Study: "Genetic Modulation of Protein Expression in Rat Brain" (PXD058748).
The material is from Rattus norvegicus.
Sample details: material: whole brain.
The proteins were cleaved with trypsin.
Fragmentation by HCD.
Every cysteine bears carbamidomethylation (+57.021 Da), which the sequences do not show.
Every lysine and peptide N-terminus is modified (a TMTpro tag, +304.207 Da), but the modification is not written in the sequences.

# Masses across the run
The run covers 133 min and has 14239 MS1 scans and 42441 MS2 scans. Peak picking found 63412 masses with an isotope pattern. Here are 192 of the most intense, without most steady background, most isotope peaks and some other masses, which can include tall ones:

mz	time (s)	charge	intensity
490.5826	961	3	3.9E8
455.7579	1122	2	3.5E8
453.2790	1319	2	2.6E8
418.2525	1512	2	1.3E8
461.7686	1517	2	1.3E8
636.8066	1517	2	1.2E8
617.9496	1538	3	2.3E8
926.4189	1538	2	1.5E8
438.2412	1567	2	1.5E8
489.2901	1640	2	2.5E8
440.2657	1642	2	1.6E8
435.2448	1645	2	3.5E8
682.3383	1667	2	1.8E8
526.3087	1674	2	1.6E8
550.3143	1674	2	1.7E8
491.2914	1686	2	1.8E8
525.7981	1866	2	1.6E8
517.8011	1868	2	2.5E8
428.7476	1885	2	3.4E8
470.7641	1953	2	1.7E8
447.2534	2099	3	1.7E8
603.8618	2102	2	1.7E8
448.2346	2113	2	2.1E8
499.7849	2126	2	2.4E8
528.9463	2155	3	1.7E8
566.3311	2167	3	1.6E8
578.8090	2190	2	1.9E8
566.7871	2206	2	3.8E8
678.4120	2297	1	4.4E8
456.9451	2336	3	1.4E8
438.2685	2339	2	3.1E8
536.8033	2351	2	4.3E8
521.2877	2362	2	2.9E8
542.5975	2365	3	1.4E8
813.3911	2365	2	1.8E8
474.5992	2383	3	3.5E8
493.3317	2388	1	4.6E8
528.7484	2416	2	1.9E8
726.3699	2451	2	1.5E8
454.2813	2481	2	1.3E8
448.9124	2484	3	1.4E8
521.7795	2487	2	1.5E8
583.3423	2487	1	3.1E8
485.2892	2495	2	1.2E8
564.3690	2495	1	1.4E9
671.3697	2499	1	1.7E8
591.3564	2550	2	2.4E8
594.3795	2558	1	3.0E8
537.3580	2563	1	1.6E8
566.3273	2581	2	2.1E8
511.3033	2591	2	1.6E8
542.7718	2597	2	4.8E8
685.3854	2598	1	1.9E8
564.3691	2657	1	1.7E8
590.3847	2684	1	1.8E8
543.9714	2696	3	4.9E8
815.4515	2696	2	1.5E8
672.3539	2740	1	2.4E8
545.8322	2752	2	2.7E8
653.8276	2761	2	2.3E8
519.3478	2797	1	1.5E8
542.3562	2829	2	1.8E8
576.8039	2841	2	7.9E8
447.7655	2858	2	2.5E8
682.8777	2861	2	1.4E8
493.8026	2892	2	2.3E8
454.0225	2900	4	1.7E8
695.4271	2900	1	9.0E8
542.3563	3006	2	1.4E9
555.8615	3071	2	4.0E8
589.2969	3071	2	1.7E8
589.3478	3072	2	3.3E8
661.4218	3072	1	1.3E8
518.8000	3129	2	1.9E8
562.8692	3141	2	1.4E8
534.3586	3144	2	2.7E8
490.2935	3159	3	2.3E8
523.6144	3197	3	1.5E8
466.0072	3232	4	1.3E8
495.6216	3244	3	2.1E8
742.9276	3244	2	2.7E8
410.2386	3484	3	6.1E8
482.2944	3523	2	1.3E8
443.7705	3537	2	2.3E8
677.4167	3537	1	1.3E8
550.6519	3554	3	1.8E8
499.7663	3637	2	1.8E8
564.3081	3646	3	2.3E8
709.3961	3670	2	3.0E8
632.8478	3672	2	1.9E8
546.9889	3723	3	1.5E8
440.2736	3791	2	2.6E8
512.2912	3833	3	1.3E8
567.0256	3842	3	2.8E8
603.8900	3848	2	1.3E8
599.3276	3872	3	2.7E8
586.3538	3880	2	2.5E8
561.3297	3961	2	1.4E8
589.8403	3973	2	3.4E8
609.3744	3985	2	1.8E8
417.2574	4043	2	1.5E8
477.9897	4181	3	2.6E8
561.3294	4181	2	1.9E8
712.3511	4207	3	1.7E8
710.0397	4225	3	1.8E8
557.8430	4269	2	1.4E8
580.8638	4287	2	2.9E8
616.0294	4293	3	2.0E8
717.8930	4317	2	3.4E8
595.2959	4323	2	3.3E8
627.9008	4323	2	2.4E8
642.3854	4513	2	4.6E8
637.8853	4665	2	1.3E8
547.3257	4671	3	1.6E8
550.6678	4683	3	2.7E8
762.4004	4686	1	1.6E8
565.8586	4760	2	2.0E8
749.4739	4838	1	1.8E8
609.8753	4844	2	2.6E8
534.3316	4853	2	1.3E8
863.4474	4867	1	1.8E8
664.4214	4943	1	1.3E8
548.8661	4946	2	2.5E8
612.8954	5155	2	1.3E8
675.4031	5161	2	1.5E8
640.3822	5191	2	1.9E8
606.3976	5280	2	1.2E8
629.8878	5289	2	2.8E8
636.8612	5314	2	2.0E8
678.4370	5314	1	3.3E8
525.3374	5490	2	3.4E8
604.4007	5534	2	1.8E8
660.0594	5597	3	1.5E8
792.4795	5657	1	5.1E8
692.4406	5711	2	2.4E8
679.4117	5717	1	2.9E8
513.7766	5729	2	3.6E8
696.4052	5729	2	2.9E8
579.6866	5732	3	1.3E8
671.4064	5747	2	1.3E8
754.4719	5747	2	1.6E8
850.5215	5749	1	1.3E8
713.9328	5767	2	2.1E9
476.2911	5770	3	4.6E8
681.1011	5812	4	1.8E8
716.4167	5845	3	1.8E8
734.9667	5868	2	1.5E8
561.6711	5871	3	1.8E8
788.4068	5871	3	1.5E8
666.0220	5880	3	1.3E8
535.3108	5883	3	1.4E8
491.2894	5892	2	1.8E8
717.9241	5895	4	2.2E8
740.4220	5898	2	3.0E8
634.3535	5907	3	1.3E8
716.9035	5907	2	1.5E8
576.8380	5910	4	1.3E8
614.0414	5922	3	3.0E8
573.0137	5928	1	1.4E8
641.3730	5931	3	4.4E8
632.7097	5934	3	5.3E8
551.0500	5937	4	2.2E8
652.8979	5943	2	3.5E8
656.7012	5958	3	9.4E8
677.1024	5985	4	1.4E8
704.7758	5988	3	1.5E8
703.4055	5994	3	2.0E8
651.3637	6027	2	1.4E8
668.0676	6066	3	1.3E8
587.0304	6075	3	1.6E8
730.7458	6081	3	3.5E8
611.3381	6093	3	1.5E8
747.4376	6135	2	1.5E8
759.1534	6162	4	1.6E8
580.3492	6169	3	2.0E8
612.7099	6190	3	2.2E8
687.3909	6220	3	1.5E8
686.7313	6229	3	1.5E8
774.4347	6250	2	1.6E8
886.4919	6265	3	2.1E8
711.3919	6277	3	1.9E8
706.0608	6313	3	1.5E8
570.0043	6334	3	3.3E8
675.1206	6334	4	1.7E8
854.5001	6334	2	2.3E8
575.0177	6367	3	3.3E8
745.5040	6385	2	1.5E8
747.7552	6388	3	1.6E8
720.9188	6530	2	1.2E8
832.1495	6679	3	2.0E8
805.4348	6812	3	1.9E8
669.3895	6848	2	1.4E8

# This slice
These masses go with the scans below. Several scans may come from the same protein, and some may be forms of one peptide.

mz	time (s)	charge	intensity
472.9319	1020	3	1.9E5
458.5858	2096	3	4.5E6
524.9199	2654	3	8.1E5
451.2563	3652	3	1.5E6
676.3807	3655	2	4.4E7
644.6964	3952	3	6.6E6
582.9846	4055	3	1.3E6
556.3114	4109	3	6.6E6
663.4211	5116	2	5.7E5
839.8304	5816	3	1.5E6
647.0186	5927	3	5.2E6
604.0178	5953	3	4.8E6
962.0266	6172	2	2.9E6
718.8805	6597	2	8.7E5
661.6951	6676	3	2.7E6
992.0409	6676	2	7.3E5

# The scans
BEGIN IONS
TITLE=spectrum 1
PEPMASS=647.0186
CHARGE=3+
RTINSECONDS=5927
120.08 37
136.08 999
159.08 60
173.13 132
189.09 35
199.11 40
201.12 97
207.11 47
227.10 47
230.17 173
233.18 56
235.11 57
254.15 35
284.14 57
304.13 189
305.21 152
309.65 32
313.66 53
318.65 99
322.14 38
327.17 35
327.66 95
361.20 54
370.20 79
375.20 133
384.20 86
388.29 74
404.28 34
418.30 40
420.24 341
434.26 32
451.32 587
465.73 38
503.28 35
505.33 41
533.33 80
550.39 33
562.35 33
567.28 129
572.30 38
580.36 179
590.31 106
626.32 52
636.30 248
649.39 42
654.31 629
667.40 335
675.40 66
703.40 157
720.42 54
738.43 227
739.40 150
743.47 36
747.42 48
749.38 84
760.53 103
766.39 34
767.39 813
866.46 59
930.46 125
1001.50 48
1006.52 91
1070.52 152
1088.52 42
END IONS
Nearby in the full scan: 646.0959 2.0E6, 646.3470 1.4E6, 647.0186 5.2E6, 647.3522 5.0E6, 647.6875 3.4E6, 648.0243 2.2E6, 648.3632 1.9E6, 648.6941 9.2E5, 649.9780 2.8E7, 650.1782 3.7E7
Peak annotations:
y1 +K 451.32
y2 +E 580.36
y3 +S 667.40
y4 +A 738.43
b1 +D 420.24
b2 +M[+15.9949] 567.28
b3 +S 654.31
b4 +L 767.39
b5 +Y 930.46
b6 +A 1001.50
b7 +S 1088.52
y2-H2O 562.35
y3-H2O 649.39
y4-H2O 720.42
b2-CH4SO 503.28
b3-CH4SO 590.31
b3-H2O 636.30
b4-CH4SO 703.40
b4-H2O 749.38
b5-CH4SO 866.46
b7-H2O 1070.52
a3 626.32
a4 739.40
internal AS 159.08
internal SL-CO 173.13
internal SL 201.12
internal YA-CO 207.11
internal YA 235.11
internal YAS-H2O 304.13
internal YAS 322.14
Imm-Y 136.08
cleaved tag 305.21
Sequence: DM[+15.9949]SLYASLASEK, very strong

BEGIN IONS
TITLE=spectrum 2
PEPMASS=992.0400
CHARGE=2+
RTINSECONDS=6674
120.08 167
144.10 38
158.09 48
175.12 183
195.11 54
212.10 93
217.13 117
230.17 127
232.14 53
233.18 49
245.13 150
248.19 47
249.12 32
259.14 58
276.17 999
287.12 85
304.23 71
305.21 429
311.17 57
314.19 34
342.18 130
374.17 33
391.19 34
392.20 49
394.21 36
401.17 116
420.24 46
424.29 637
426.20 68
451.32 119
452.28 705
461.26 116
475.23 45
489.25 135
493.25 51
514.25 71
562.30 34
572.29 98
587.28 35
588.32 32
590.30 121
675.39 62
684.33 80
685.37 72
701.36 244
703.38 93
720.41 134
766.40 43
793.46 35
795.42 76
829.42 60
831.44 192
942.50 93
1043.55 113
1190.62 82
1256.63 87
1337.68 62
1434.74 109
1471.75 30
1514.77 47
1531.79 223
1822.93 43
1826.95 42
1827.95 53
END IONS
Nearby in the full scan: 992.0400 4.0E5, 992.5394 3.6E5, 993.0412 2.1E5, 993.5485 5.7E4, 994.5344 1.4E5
Peak annotations:
y1 +R 175.12
y2 +T 276.17
y3 +D 391.19
y6 +PNV 701.36
y7 +Q 829.42
y8 +L 942.50
y9 +T 1043.55
y10 +F 1190.62
y11 +F 1337.68
y12 +P 1434.74
y13 +P 1531.79
y13 2+ 766.40
b1 +F 452.28
b4 +PPF 793.46
y1-NH3 158.09
y2-NH3 259.14
y3-NH3 374.17
y5-NH3 587.28
y6-NH3 684.33
y13-NH3 1514.77
a1 424.29
internal PP 195.11
internal PN 212.10
internal PF-CO 217.13
internal PF 245.13
internal FT 249.12
internal PNV 311.17
internal PPF 342.18
internal PFF 392.20
internal PNVD 426.20
internal PPFF 489.25
internal PFFT 493.25
internal PPFFT 590.30
internal PPFFTL 703.38
Imm-F 120.08
cleaved tag 305.21
Sequence: FPPFFTLQPNVDTR, very strong

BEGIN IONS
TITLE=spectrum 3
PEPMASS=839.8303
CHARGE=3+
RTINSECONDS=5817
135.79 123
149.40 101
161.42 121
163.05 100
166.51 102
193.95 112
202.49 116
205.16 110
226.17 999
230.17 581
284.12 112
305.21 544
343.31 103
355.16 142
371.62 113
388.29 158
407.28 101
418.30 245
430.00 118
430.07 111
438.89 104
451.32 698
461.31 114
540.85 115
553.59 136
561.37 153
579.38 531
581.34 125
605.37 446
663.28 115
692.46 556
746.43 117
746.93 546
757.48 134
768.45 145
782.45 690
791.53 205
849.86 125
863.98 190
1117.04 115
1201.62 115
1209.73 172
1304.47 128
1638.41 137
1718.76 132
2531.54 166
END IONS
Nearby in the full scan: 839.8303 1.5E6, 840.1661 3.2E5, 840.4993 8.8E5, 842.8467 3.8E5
Peak annotations:
y1 +K 451.32
y2 +Q 579.38
y3 +I 692.46
y4 +V 791.53
b1 +L 418.30
b4 2+ +KET 540.85
b5 +E 1209.73
b5 2+ 605.37
b8 2+ +PGE 746.93
b9 2+ +A 782.45
b10 2+ +Y 863.98
y2-H2O 561.37
internal EPG 284.12
internal PGEA 355.16
cleaved tag 305.21
Sequence: LKETEPGEAYVIQK, very strong

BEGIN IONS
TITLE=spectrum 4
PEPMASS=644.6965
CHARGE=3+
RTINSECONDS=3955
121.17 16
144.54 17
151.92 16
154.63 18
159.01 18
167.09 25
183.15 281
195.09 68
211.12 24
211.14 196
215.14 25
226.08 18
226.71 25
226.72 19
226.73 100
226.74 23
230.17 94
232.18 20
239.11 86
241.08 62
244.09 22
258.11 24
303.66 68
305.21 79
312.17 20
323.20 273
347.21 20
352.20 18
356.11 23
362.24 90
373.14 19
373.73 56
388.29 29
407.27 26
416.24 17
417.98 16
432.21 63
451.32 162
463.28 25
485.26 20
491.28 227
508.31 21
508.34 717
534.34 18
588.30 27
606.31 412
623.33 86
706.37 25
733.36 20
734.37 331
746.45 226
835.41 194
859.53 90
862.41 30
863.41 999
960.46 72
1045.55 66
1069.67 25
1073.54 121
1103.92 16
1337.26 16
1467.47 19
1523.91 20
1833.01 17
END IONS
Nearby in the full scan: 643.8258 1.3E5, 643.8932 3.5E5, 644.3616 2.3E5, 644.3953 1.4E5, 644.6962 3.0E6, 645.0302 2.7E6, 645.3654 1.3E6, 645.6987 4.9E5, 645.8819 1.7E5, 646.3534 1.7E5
Peak annotations:
y1 +K 451.32
y2 +G 508.34
y3 2+ +H 323.20
y4 +T 746.45
y4 2+ 373.73
y5 +I 859.53
y7 +PI 1069.67
b1 +G 362.24
b2 +E 491.28
b3 +D 606.31
b4 +Q 734.37
b5 +E 863.41
b6 +P 960.46
b7 +I 1073.54
b3-H2O 588.30
a2 463.28
a4 706.37
a5 835.41
a7 1045.55
internal HG-CO 167.09
internal PI-CO 183.15
internal HG 195.09
internal TH-CO 211.12
internal PI 211.14
internal IT 215.14
internal TH 239.11
internal DQ 244.09
internal QE 258.11
internal ITH 352.20
internal EDQ 373.14
cleaved tag 305.21
Sequence: GEDQEPIITHGK, very strong

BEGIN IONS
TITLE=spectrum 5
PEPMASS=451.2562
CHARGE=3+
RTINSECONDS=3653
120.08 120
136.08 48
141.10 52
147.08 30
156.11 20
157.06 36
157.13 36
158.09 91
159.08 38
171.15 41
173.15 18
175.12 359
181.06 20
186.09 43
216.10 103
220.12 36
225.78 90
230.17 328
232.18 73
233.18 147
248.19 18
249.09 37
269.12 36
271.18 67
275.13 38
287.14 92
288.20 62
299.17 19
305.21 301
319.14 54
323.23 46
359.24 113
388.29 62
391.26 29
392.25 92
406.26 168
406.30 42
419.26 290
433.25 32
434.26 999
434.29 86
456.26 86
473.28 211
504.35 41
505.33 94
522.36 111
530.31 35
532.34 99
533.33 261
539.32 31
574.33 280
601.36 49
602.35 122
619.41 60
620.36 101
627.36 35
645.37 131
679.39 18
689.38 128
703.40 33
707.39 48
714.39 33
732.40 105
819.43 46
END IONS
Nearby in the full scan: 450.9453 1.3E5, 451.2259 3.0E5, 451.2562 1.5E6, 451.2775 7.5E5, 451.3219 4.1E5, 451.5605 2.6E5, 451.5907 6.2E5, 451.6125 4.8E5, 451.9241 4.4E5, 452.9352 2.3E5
Peak annotations:
y1 +R 175.12
y2 +L 288.20
y3 +A 359.24
y4 +N 473.28
y5 +T 574.33
y6 +A 645.37
y7 +S 732.40
y8 +S 819.43
b1 +E 434.26
b2 +V 533.33
b3 +S 620.36
b4 +S 707.39
y1-NH3 158.09
y2-NH3 271.18
y4-NH3 456.26
y6-H2O 627.36
y7-H2O 714.39
b3-H2O 602.35
b4-H2O 689.38
a1 406.26
a2 505.33
a4 679.39
internal SA 159.08
internal NA 186.09
internal TN 216.10
internal ATN-H2O 269.12
internal ATN 287.14
internal NAL 299.17
cleaved tag 305.21
Sequence: EVSSATNALR, very strong

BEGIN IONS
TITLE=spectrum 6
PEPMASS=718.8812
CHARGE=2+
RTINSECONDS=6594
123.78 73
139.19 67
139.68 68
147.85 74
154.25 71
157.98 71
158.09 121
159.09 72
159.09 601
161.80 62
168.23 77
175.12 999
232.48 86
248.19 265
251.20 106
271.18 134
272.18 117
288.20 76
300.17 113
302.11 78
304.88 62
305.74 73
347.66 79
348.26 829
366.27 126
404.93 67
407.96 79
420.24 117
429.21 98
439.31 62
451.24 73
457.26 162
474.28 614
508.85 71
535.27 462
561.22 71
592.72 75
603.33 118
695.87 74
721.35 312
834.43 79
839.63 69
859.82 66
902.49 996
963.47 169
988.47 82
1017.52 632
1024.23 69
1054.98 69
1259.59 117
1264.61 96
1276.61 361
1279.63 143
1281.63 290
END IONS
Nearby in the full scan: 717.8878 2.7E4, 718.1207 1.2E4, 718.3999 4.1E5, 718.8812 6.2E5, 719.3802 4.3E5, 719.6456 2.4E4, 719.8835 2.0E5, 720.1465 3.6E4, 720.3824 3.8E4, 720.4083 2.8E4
Peak annotations:
y1 +R 175.12
y2 +L 288.20
y3 +W 474.28
y4 +E 603.33
y6 +WL 902.49
y7 +D 1017.52
b1 +D 420.24
b2 +D 535.27
b3 +W 721.35
b4 +L 834.43
b5 +E 963.47
y1-NH3 158.09
y2-NH3 271.18
y3-NH3 457.26
internal WL-CO 272.18
internal WL 300.17
internal DW 302.11
internal WLE 429.21
Imm-W 159.09
Sequence: DDWLEWLR, very strong

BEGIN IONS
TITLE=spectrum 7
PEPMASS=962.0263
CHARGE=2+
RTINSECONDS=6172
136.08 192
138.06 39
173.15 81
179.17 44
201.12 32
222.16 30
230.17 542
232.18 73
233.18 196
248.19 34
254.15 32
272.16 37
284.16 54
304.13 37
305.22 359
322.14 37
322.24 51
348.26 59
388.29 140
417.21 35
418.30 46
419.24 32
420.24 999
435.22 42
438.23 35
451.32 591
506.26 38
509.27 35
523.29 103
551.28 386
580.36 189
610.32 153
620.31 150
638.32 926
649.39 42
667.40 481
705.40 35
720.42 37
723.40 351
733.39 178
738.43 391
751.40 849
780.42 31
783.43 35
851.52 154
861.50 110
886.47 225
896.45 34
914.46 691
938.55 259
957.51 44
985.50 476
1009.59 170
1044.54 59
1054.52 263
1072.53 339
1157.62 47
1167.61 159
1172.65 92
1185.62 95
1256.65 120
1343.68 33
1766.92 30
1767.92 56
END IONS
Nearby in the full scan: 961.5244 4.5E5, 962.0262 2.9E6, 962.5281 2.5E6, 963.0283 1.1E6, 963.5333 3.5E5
Relative to scan 1, the neutral mass is about 16.00 Da lighter. The peaks in common include scan 1's b1, y1, y2, y3 and y4. Shifted by that mass: scan 1's b2 to 551.28, b3 to 638.32, b4 to 751.40, b5 to 914.46, b6 to 985.50.
Peak annotations:
y1 +K 451.32
y2 +E 580.36
y3 +S 667.40
y4 +A 738.43
y5 +L 851.52
y6 +S 938.55
y7 +A 1009.59
y8 +Y 1172.65
b1 +D 420.24
b2 +M 551.28
b3 +S 638.32
b4 +L 751.40
b5 +Y 914.46
b6 +A 985.50
b7 +S 1072.53
b8 +L 1185.62
b9 +A 1256.65
b10 +S 1343.68
y3-H2O 649.39
y4-H2O 720.42
b3-H2O 620.31
b4-H2O 733.39
b5-H2O 896.45
b7-H2O 1054.52
b8-H2O 1167.61
a2 523.29
a3 610.32
a4 723.40
a5 886.47
a6 957.51
a7 1044.54
a8 1157.62
internal SL 201.12
internal ASL-H2O 254.15
internal ASL 272.16
internal YAS-H2O 304.13
internal YAS 322.14
internal SLYA 435.22
Imm-Y 136.08
cleaved tag 305.22
Sequence: DMSLYASLASEK, very strong

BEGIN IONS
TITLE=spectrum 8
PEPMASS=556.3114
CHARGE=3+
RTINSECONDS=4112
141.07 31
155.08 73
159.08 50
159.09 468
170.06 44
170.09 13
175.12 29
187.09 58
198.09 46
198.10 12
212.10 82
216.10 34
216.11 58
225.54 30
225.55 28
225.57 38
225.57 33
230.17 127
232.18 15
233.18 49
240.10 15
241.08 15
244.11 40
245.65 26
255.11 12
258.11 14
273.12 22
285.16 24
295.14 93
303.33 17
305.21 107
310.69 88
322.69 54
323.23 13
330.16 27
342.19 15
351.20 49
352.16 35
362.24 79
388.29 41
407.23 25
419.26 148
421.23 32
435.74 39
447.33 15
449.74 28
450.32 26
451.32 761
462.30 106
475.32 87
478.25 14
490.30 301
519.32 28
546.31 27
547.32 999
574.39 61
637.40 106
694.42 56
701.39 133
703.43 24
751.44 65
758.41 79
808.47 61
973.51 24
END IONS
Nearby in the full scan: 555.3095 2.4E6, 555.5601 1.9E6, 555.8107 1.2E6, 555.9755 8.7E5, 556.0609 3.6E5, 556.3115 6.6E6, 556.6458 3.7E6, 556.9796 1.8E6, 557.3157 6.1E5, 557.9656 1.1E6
Peak annotations:
y1 +K 451.32
y2 +W 637.40
y3 +G 694.42
y4 +G 751.44
y5 +G 808.47
b1 +G 362.24
b2 +G 419.26
b3 +A 490.30
b4 +G 547.32
b6 +PG 701.39
b7 +G 758.41
b10 +TGG 973.51
y2-NH3 2+ 310.69
a3 462.30
a4 519.32
internal GT-H2O 141.07
internal GP 155.08
internal GT 159.08
internal GGT-H2O 198.09
internal GPG 212.10
internal GGT 216.10
internal GW-CO 216.11
internal GW 244.11
internal GGTG 273.12
Imm-W 159.09
cleaved tag 305.21
Sequence: GGAGPGGTGGGWK, very strong

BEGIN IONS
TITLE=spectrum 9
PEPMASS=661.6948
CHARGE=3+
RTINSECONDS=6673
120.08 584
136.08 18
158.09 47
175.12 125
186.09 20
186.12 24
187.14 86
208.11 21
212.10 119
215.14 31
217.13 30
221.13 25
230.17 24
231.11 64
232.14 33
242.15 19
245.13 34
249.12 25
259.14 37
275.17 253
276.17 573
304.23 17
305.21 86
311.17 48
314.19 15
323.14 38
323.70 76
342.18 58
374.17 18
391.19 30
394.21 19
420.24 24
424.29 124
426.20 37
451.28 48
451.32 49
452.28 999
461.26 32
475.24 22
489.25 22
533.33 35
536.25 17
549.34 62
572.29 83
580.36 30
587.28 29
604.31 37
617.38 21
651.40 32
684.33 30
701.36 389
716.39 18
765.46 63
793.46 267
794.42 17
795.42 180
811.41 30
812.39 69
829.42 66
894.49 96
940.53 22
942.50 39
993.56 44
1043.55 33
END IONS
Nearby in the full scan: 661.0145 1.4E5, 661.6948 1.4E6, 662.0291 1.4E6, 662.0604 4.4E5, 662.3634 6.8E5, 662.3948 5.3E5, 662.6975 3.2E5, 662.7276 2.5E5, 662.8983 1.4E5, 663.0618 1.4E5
Same neutral mass as scan 2, at another charge and at about the same time. The peaks in common include that scan's b4, y1, y2, y3, y6, y7, y8 and y9.
Peak annotations:
y1 +R 175.12
y2 +T 276.17
y3 +D 391.19
y5 +NV 604.31
y6 +P 701.36
y7 +Q 829.42
y8 +L 942.50
y9 +T 1043.55
b1 +F 452.28
b2 +P 549.34
b4 +PF 793.46
b5 +F 940.53
y1-NH3 158.09
y2-NH3 259.14
y3-NH3 374.17
y5-NH3 587.28
y6-NH3 684.33
y6-H2O 2+ 342.18
y7-H2O 811.41
y7-NH3 812.39
a1 424.29
a4 765.46
internal TL-CO 187.14
internal PN 212.10
internal TL 215.14
internal PF-CO 217.13
internal FT-CO 221.13
internal FT-H2O 231.11
internal LQ 242.15
internal PF 245.13
internal FT 249.12
internal PNV 311.17
internal PNVD 426.20
internal PPFF 489.25
Imm-F 120.08
cleaved tag 305.21
Sequence: FPPFFTLQPNVDTR, very strong

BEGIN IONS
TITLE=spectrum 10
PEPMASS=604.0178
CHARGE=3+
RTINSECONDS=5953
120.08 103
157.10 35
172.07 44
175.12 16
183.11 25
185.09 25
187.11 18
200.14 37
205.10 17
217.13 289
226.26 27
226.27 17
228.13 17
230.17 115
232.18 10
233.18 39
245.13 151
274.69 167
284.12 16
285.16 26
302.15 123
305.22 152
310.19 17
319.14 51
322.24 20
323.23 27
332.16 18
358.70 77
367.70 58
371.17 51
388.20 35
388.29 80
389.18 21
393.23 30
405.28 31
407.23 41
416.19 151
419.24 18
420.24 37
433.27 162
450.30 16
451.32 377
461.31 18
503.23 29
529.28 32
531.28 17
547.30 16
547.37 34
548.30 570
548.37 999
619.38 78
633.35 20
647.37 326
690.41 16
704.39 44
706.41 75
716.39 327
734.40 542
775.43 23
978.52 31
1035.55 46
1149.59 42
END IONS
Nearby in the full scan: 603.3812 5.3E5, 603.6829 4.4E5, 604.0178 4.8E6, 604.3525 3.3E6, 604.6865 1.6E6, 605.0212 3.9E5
Peak annotations:
y1 +K 451.32
y2 +P 548.37
y2 2+ 274.69
b1 +Q 433.27
b2 +D 548.30
b3 +V 647.37
b4 +S 734.40
b6 +PF 978.52
b7 +G 1035.55
b8 +N 1149.59
b2-NH3 531.28
b4-H2O 716.39
a1 405.28
a3 619.38
a4 706.41
internal SP-CO 157.10
internal GN 172.07
internal SP 185.09
internal VS 187.11
internal NI-CO 200.14
internal FG 205.10
internal PF-CO 217.13
internal NI 228.13
internal PF 245.13
internal GNI 285.16
internal PFG 302.15
internal FGN 319.14
internal SPF 332.16
internal SPFG 389.18
internal PFGN 416.19
internal PFGNI 529.28
Imm-F 120.08
cleaved tag 305.22
Sequence: QDVSPFGNIPK, very strong

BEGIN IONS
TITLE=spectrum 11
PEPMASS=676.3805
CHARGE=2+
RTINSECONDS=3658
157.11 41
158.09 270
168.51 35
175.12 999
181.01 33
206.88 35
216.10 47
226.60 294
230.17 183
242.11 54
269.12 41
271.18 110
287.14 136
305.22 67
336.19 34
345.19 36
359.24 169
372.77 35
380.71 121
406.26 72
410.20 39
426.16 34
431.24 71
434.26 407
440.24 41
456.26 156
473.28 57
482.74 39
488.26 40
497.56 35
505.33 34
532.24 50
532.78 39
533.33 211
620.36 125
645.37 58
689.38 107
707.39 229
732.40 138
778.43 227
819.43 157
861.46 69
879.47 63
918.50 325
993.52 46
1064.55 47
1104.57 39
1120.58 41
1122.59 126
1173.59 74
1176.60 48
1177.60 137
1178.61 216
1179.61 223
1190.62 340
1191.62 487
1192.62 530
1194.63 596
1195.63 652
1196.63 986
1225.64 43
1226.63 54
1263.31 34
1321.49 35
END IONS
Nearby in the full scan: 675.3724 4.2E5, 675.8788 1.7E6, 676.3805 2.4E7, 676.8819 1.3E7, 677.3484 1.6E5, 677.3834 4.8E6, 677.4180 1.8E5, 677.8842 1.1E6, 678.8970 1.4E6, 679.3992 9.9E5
The same neutral mass as scan 5, at another charge and at about the same time. Shared peaks include that scan's b3, b4, y1, y3, y4, y6, y7 and y8.
Peak annotations:
y1 +R 175.12
y3 +AL 359.24
y4 +N 473.28
y6 +AT 645.37
y7 +S 732.40
y8 +S 819.43
y9 +V 918.50
b1 +E 434.26
b2 +V 533.33
b3 +S 620.36
b4 +S 707.39
b5 +A 778.43
b6 +T 879.47
b7 +N 993.52
b8 +A 1064.55
y1-H2O 157.11
y1-NH3 158.09
y2-NH3 271.18
y4-NH3 456.26
b4-H2O 689.38
b6-H2O 861.46
a1 406.26
a2 505.33
internal ATN-H2O 269.12
internal ATN 287.14
cleaved tag 305.22
Sequence: EVSSATNALR, very strong

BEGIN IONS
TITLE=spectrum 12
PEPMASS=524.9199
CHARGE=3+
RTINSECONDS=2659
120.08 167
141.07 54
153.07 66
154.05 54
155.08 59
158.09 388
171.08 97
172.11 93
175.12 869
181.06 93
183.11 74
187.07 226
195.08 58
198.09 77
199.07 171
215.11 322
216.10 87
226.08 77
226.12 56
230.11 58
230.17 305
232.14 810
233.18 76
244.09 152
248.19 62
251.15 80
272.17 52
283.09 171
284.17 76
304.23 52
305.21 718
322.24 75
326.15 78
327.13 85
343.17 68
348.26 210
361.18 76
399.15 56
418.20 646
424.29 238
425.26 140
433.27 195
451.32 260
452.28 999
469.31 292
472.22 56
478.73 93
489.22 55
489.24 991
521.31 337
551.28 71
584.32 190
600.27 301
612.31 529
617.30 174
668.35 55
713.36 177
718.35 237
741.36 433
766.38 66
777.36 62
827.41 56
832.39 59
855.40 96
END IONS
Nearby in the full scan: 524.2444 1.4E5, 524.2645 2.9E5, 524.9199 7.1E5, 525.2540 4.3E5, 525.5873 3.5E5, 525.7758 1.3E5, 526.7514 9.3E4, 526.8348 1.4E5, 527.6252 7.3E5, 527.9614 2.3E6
Peak annotations:
y1 +R 175.12
y2 +G 232.14
y3 +E 361.18
y4 +G 418.20
y5 +A 489.24
y6 +Q 617.30
y7 +T 718.35
y8 +N 832.39
b1 +F 452.28
b2 +C 612.31
b3 +E 741.36
b4 +N 855.40
y1-NH3 158.09
y2-NH3 215.11
y3-H2O 343.17
y5-NH3 472.22
y6-NH3 600.27
a1 424.29
a2 584.32
a3 713.36
a4 827.41
internal GE 187.07
internal NT-H2O 198.09
internal NT 216.10
internal EN-H2O 226.08
internal TQ 230.11
internal EN 244.09
Imm-F 120.08
cleaved tag 305.21
Sequence: FCENTQAGEGR, very strong

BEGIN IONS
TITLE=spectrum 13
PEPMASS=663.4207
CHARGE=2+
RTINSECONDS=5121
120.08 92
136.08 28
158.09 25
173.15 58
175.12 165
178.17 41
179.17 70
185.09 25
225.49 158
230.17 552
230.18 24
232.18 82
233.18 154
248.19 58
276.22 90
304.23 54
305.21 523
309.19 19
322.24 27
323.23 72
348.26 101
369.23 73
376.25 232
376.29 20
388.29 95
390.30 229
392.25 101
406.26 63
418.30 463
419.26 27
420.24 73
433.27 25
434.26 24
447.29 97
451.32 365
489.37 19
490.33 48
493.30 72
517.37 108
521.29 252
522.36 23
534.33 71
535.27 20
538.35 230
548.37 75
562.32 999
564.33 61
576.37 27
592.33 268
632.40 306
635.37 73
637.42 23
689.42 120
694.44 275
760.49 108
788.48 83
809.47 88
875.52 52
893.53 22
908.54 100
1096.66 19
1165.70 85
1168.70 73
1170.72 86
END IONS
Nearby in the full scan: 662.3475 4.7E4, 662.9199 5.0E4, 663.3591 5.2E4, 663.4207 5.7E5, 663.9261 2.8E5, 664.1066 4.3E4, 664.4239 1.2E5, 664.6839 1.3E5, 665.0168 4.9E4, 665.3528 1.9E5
Peak annotations:
y1 +K 451.32
y2 +S 538.35
y3 +V 637.42
y4 +G 694.44
y5 +D 809.47
y6 +V 908.54
b1 +L 418.30
b2 +V 517.37
b3 +D 632.40
b4 +G 689.42
b5 +V 788.48
b6 +S 875.52
a1 390.30
a2 489.37
a5 760.49
cleaved tag 305.21
Sequence: LVDGVSK, strong

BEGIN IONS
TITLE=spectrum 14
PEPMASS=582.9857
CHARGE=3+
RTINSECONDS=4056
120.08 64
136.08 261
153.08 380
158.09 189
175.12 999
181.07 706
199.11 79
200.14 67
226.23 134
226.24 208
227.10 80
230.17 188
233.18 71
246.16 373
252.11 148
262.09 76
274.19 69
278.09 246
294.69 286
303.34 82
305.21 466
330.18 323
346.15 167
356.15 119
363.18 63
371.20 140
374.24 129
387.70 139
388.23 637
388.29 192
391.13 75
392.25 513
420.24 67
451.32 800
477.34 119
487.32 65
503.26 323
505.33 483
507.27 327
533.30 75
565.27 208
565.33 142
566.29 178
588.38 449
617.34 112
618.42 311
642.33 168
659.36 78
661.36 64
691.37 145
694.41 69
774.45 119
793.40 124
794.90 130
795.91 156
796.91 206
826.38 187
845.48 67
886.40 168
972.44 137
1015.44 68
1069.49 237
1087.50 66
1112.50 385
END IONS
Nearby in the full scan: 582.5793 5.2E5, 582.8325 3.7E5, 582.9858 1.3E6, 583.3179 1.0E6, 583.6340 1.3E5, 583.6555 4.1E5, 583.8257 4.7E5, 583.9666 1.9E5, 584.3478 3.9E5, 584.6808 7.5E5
Peak annotations:
y1 +R 175.12
y2 +V 274.19
y3 +N 388.23
y4 +D 503.26
y5 +R 659.36
y5 2+ 330.18
y6 2+ +D 387.70
y9 2+ +PEE 565.27
b1 +S 392.25
b2 +L 505.33
b3 +L 618.42
y1-NH3 158.09
y3-NH3 371.20
y5-NH3 642.33
y7-NH3 886.40
y8-NH3 1015.44
y9-NH3 1112.50
b2-H2O 487.32
a2 477.34
internal PEE 356.15
cleaved tag 305.21
Sequence: SLLPEEDRDNVR, very strong

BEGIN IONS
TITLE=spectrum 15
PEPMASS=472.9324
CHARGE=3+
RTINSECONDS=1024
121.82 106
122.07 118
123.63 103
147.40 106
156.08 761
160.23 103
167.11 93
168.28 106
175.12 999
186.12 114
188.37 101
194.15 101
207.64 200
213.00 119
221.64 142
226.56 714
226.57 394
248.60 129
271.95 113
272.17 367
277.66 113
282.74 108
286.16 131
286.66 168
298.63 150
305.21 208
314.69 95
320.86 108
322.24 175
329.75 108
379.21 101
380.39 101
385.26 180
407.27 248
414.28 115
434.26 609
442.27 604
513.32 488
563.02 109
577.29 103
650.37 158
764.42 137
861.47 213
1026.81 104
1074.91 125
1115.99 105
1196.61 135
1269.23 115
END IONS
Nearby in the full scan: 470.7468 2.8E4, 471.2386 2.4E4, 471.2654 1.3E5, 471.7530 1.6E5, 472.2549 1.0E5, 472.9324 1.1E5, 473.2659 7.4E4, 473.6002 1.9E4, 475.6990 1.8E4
Peak annotations:
y1 +R 175.12
y2 +P 272.17
y3 +L 385.26
y4 +Q 513.32
y5 +H 650.37
y6 +N 764.42
y7 +P 861.47
b1 +H 442.27
b1 2+ 221.64
a1 414.28
internal HQL 379.21
cleaved tag 305.21
Sequence: HNPNHQLPR, very strong

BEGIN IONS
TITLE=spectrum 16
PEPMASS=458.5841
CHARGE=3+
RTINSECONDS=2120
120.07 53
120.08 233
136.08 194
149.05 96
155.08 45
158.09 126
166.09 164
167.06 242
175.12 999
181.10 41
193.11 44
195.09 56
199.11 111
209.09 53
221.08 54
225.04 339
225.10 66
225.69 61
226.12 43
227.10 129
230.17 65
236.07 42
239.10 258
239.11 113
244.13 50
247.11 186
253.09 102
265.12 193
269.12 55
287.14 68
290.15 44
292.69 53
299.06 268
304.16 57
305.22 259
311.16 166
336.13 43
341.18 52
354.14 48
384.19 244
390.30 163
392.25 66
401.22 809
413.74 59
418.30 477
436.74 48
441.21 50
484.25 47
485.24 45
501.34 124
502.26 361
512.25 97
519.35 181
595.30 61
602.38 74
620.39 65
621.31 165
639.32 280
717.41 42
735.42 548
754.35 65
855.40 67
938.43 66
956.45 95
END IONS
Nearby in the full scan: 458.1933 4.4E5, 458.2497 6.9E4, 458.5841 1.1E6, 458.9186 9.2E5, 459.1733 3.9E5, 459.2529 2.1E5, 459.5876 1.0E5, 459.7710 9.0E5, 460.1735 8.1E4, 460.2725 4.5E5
Peak annotations:
y1 +R 175.12
y2 +E 304.16
y3 +P 401.22
y4 +T 502.26
y5 +H 639.32
y6 +D 754.35
y7 +T 855.40
y8 +T 956.45
b1 +L 418.30
b2 +T 519.35
b3 +T 620.39
b4 +D 735.42
b5 2+ +H 436.74
y1-NH3 158.09
y2-NH3 287.14
y3-NH3 384.19
y4-H2O 484.25
y4-NH3 485.24
y5-H2O 621.31
y5-H2O 2+ 311.16
y8-H2O 938.43
b2-H2O 501.34
b3-H2O 602.38
b4-H2O 717.41
a1 390.30
internal TP-H2O 181.10
internal TP 199.11
internal PE-H2O 209.09
internal DH-CO 225.10
internal PE 227.10
internal HT 239.11
internal DH 253.09
internal TDH-H2O 336.13
internal TDH 354.14
cleaved tag 305.22
Sequence: LTTDHTPER, very strong

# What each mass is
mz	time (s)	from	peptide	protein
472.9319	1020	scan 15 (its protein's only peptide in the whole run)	HNPNHQLPR	Brinp1 (rests on one peptide)
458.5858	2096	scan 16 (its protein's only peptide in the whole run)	LTTDHTPER	Ppm1k (rests on one peptide)
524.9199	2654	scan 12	FCENTQAGEGR	Glg1
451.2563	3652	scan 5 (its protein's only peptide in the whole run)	EVSSATNALR	Snrpa (rests on one peptide)
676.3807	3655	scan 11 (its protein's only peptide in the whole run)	EVSSATNALR	Snrpa (rests on one peptide)
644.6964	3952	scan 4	GEDQEPIITHGK	Plcb4
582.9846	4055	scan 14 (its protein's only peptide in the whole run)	SLLPEEDRDNVR	Fhip1b (rests on one peptide)
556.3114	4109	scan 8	GGAGPGGTGGGWK	Glg1
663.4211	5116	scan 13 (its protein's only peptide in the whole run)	LVDGVSK	Cd163 (rests on one peptide)
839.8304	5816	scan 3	LKETEPGEAYVIQK	Map1b
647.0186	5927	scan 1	DM[+15.9949]SLYASLASEK	Map1b
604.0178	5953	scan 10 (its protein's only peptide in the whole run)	QDVSPFGNIPK	Gpc5 (rests on one peptide)
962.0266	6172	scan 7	DMSLYASLASEK	Map1b
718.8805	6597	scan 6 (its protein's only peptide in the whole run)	DDWLEWLR	Mtor (rests on one peptide)
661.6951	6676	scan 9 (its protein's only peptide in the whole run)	FPPFFTLQPNVDTR	Serine/threonine-protein kinase WNK4 (A4D0F6) (rests on one peptide)
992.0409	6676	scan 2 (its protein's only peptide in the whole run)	FPPFFTLQPNVDTR	Serine/threonine-protein kinase WNK4 (A4D0F6) (rests on one peptide)

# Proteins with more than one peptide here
- Scans 1, 3 and 7: 2 peptides of Microtubule-associated protein 1B (Map1b, P15205). These scans cover residues 860-873 and 1751-1762 of its 2461 residues.
- Scans 8 and 12: 2 peptides of Golgi apparatus protein 1 (Glg1, Q62638). These scans cover residues 91-103 and 315-325 of its 1171 residues.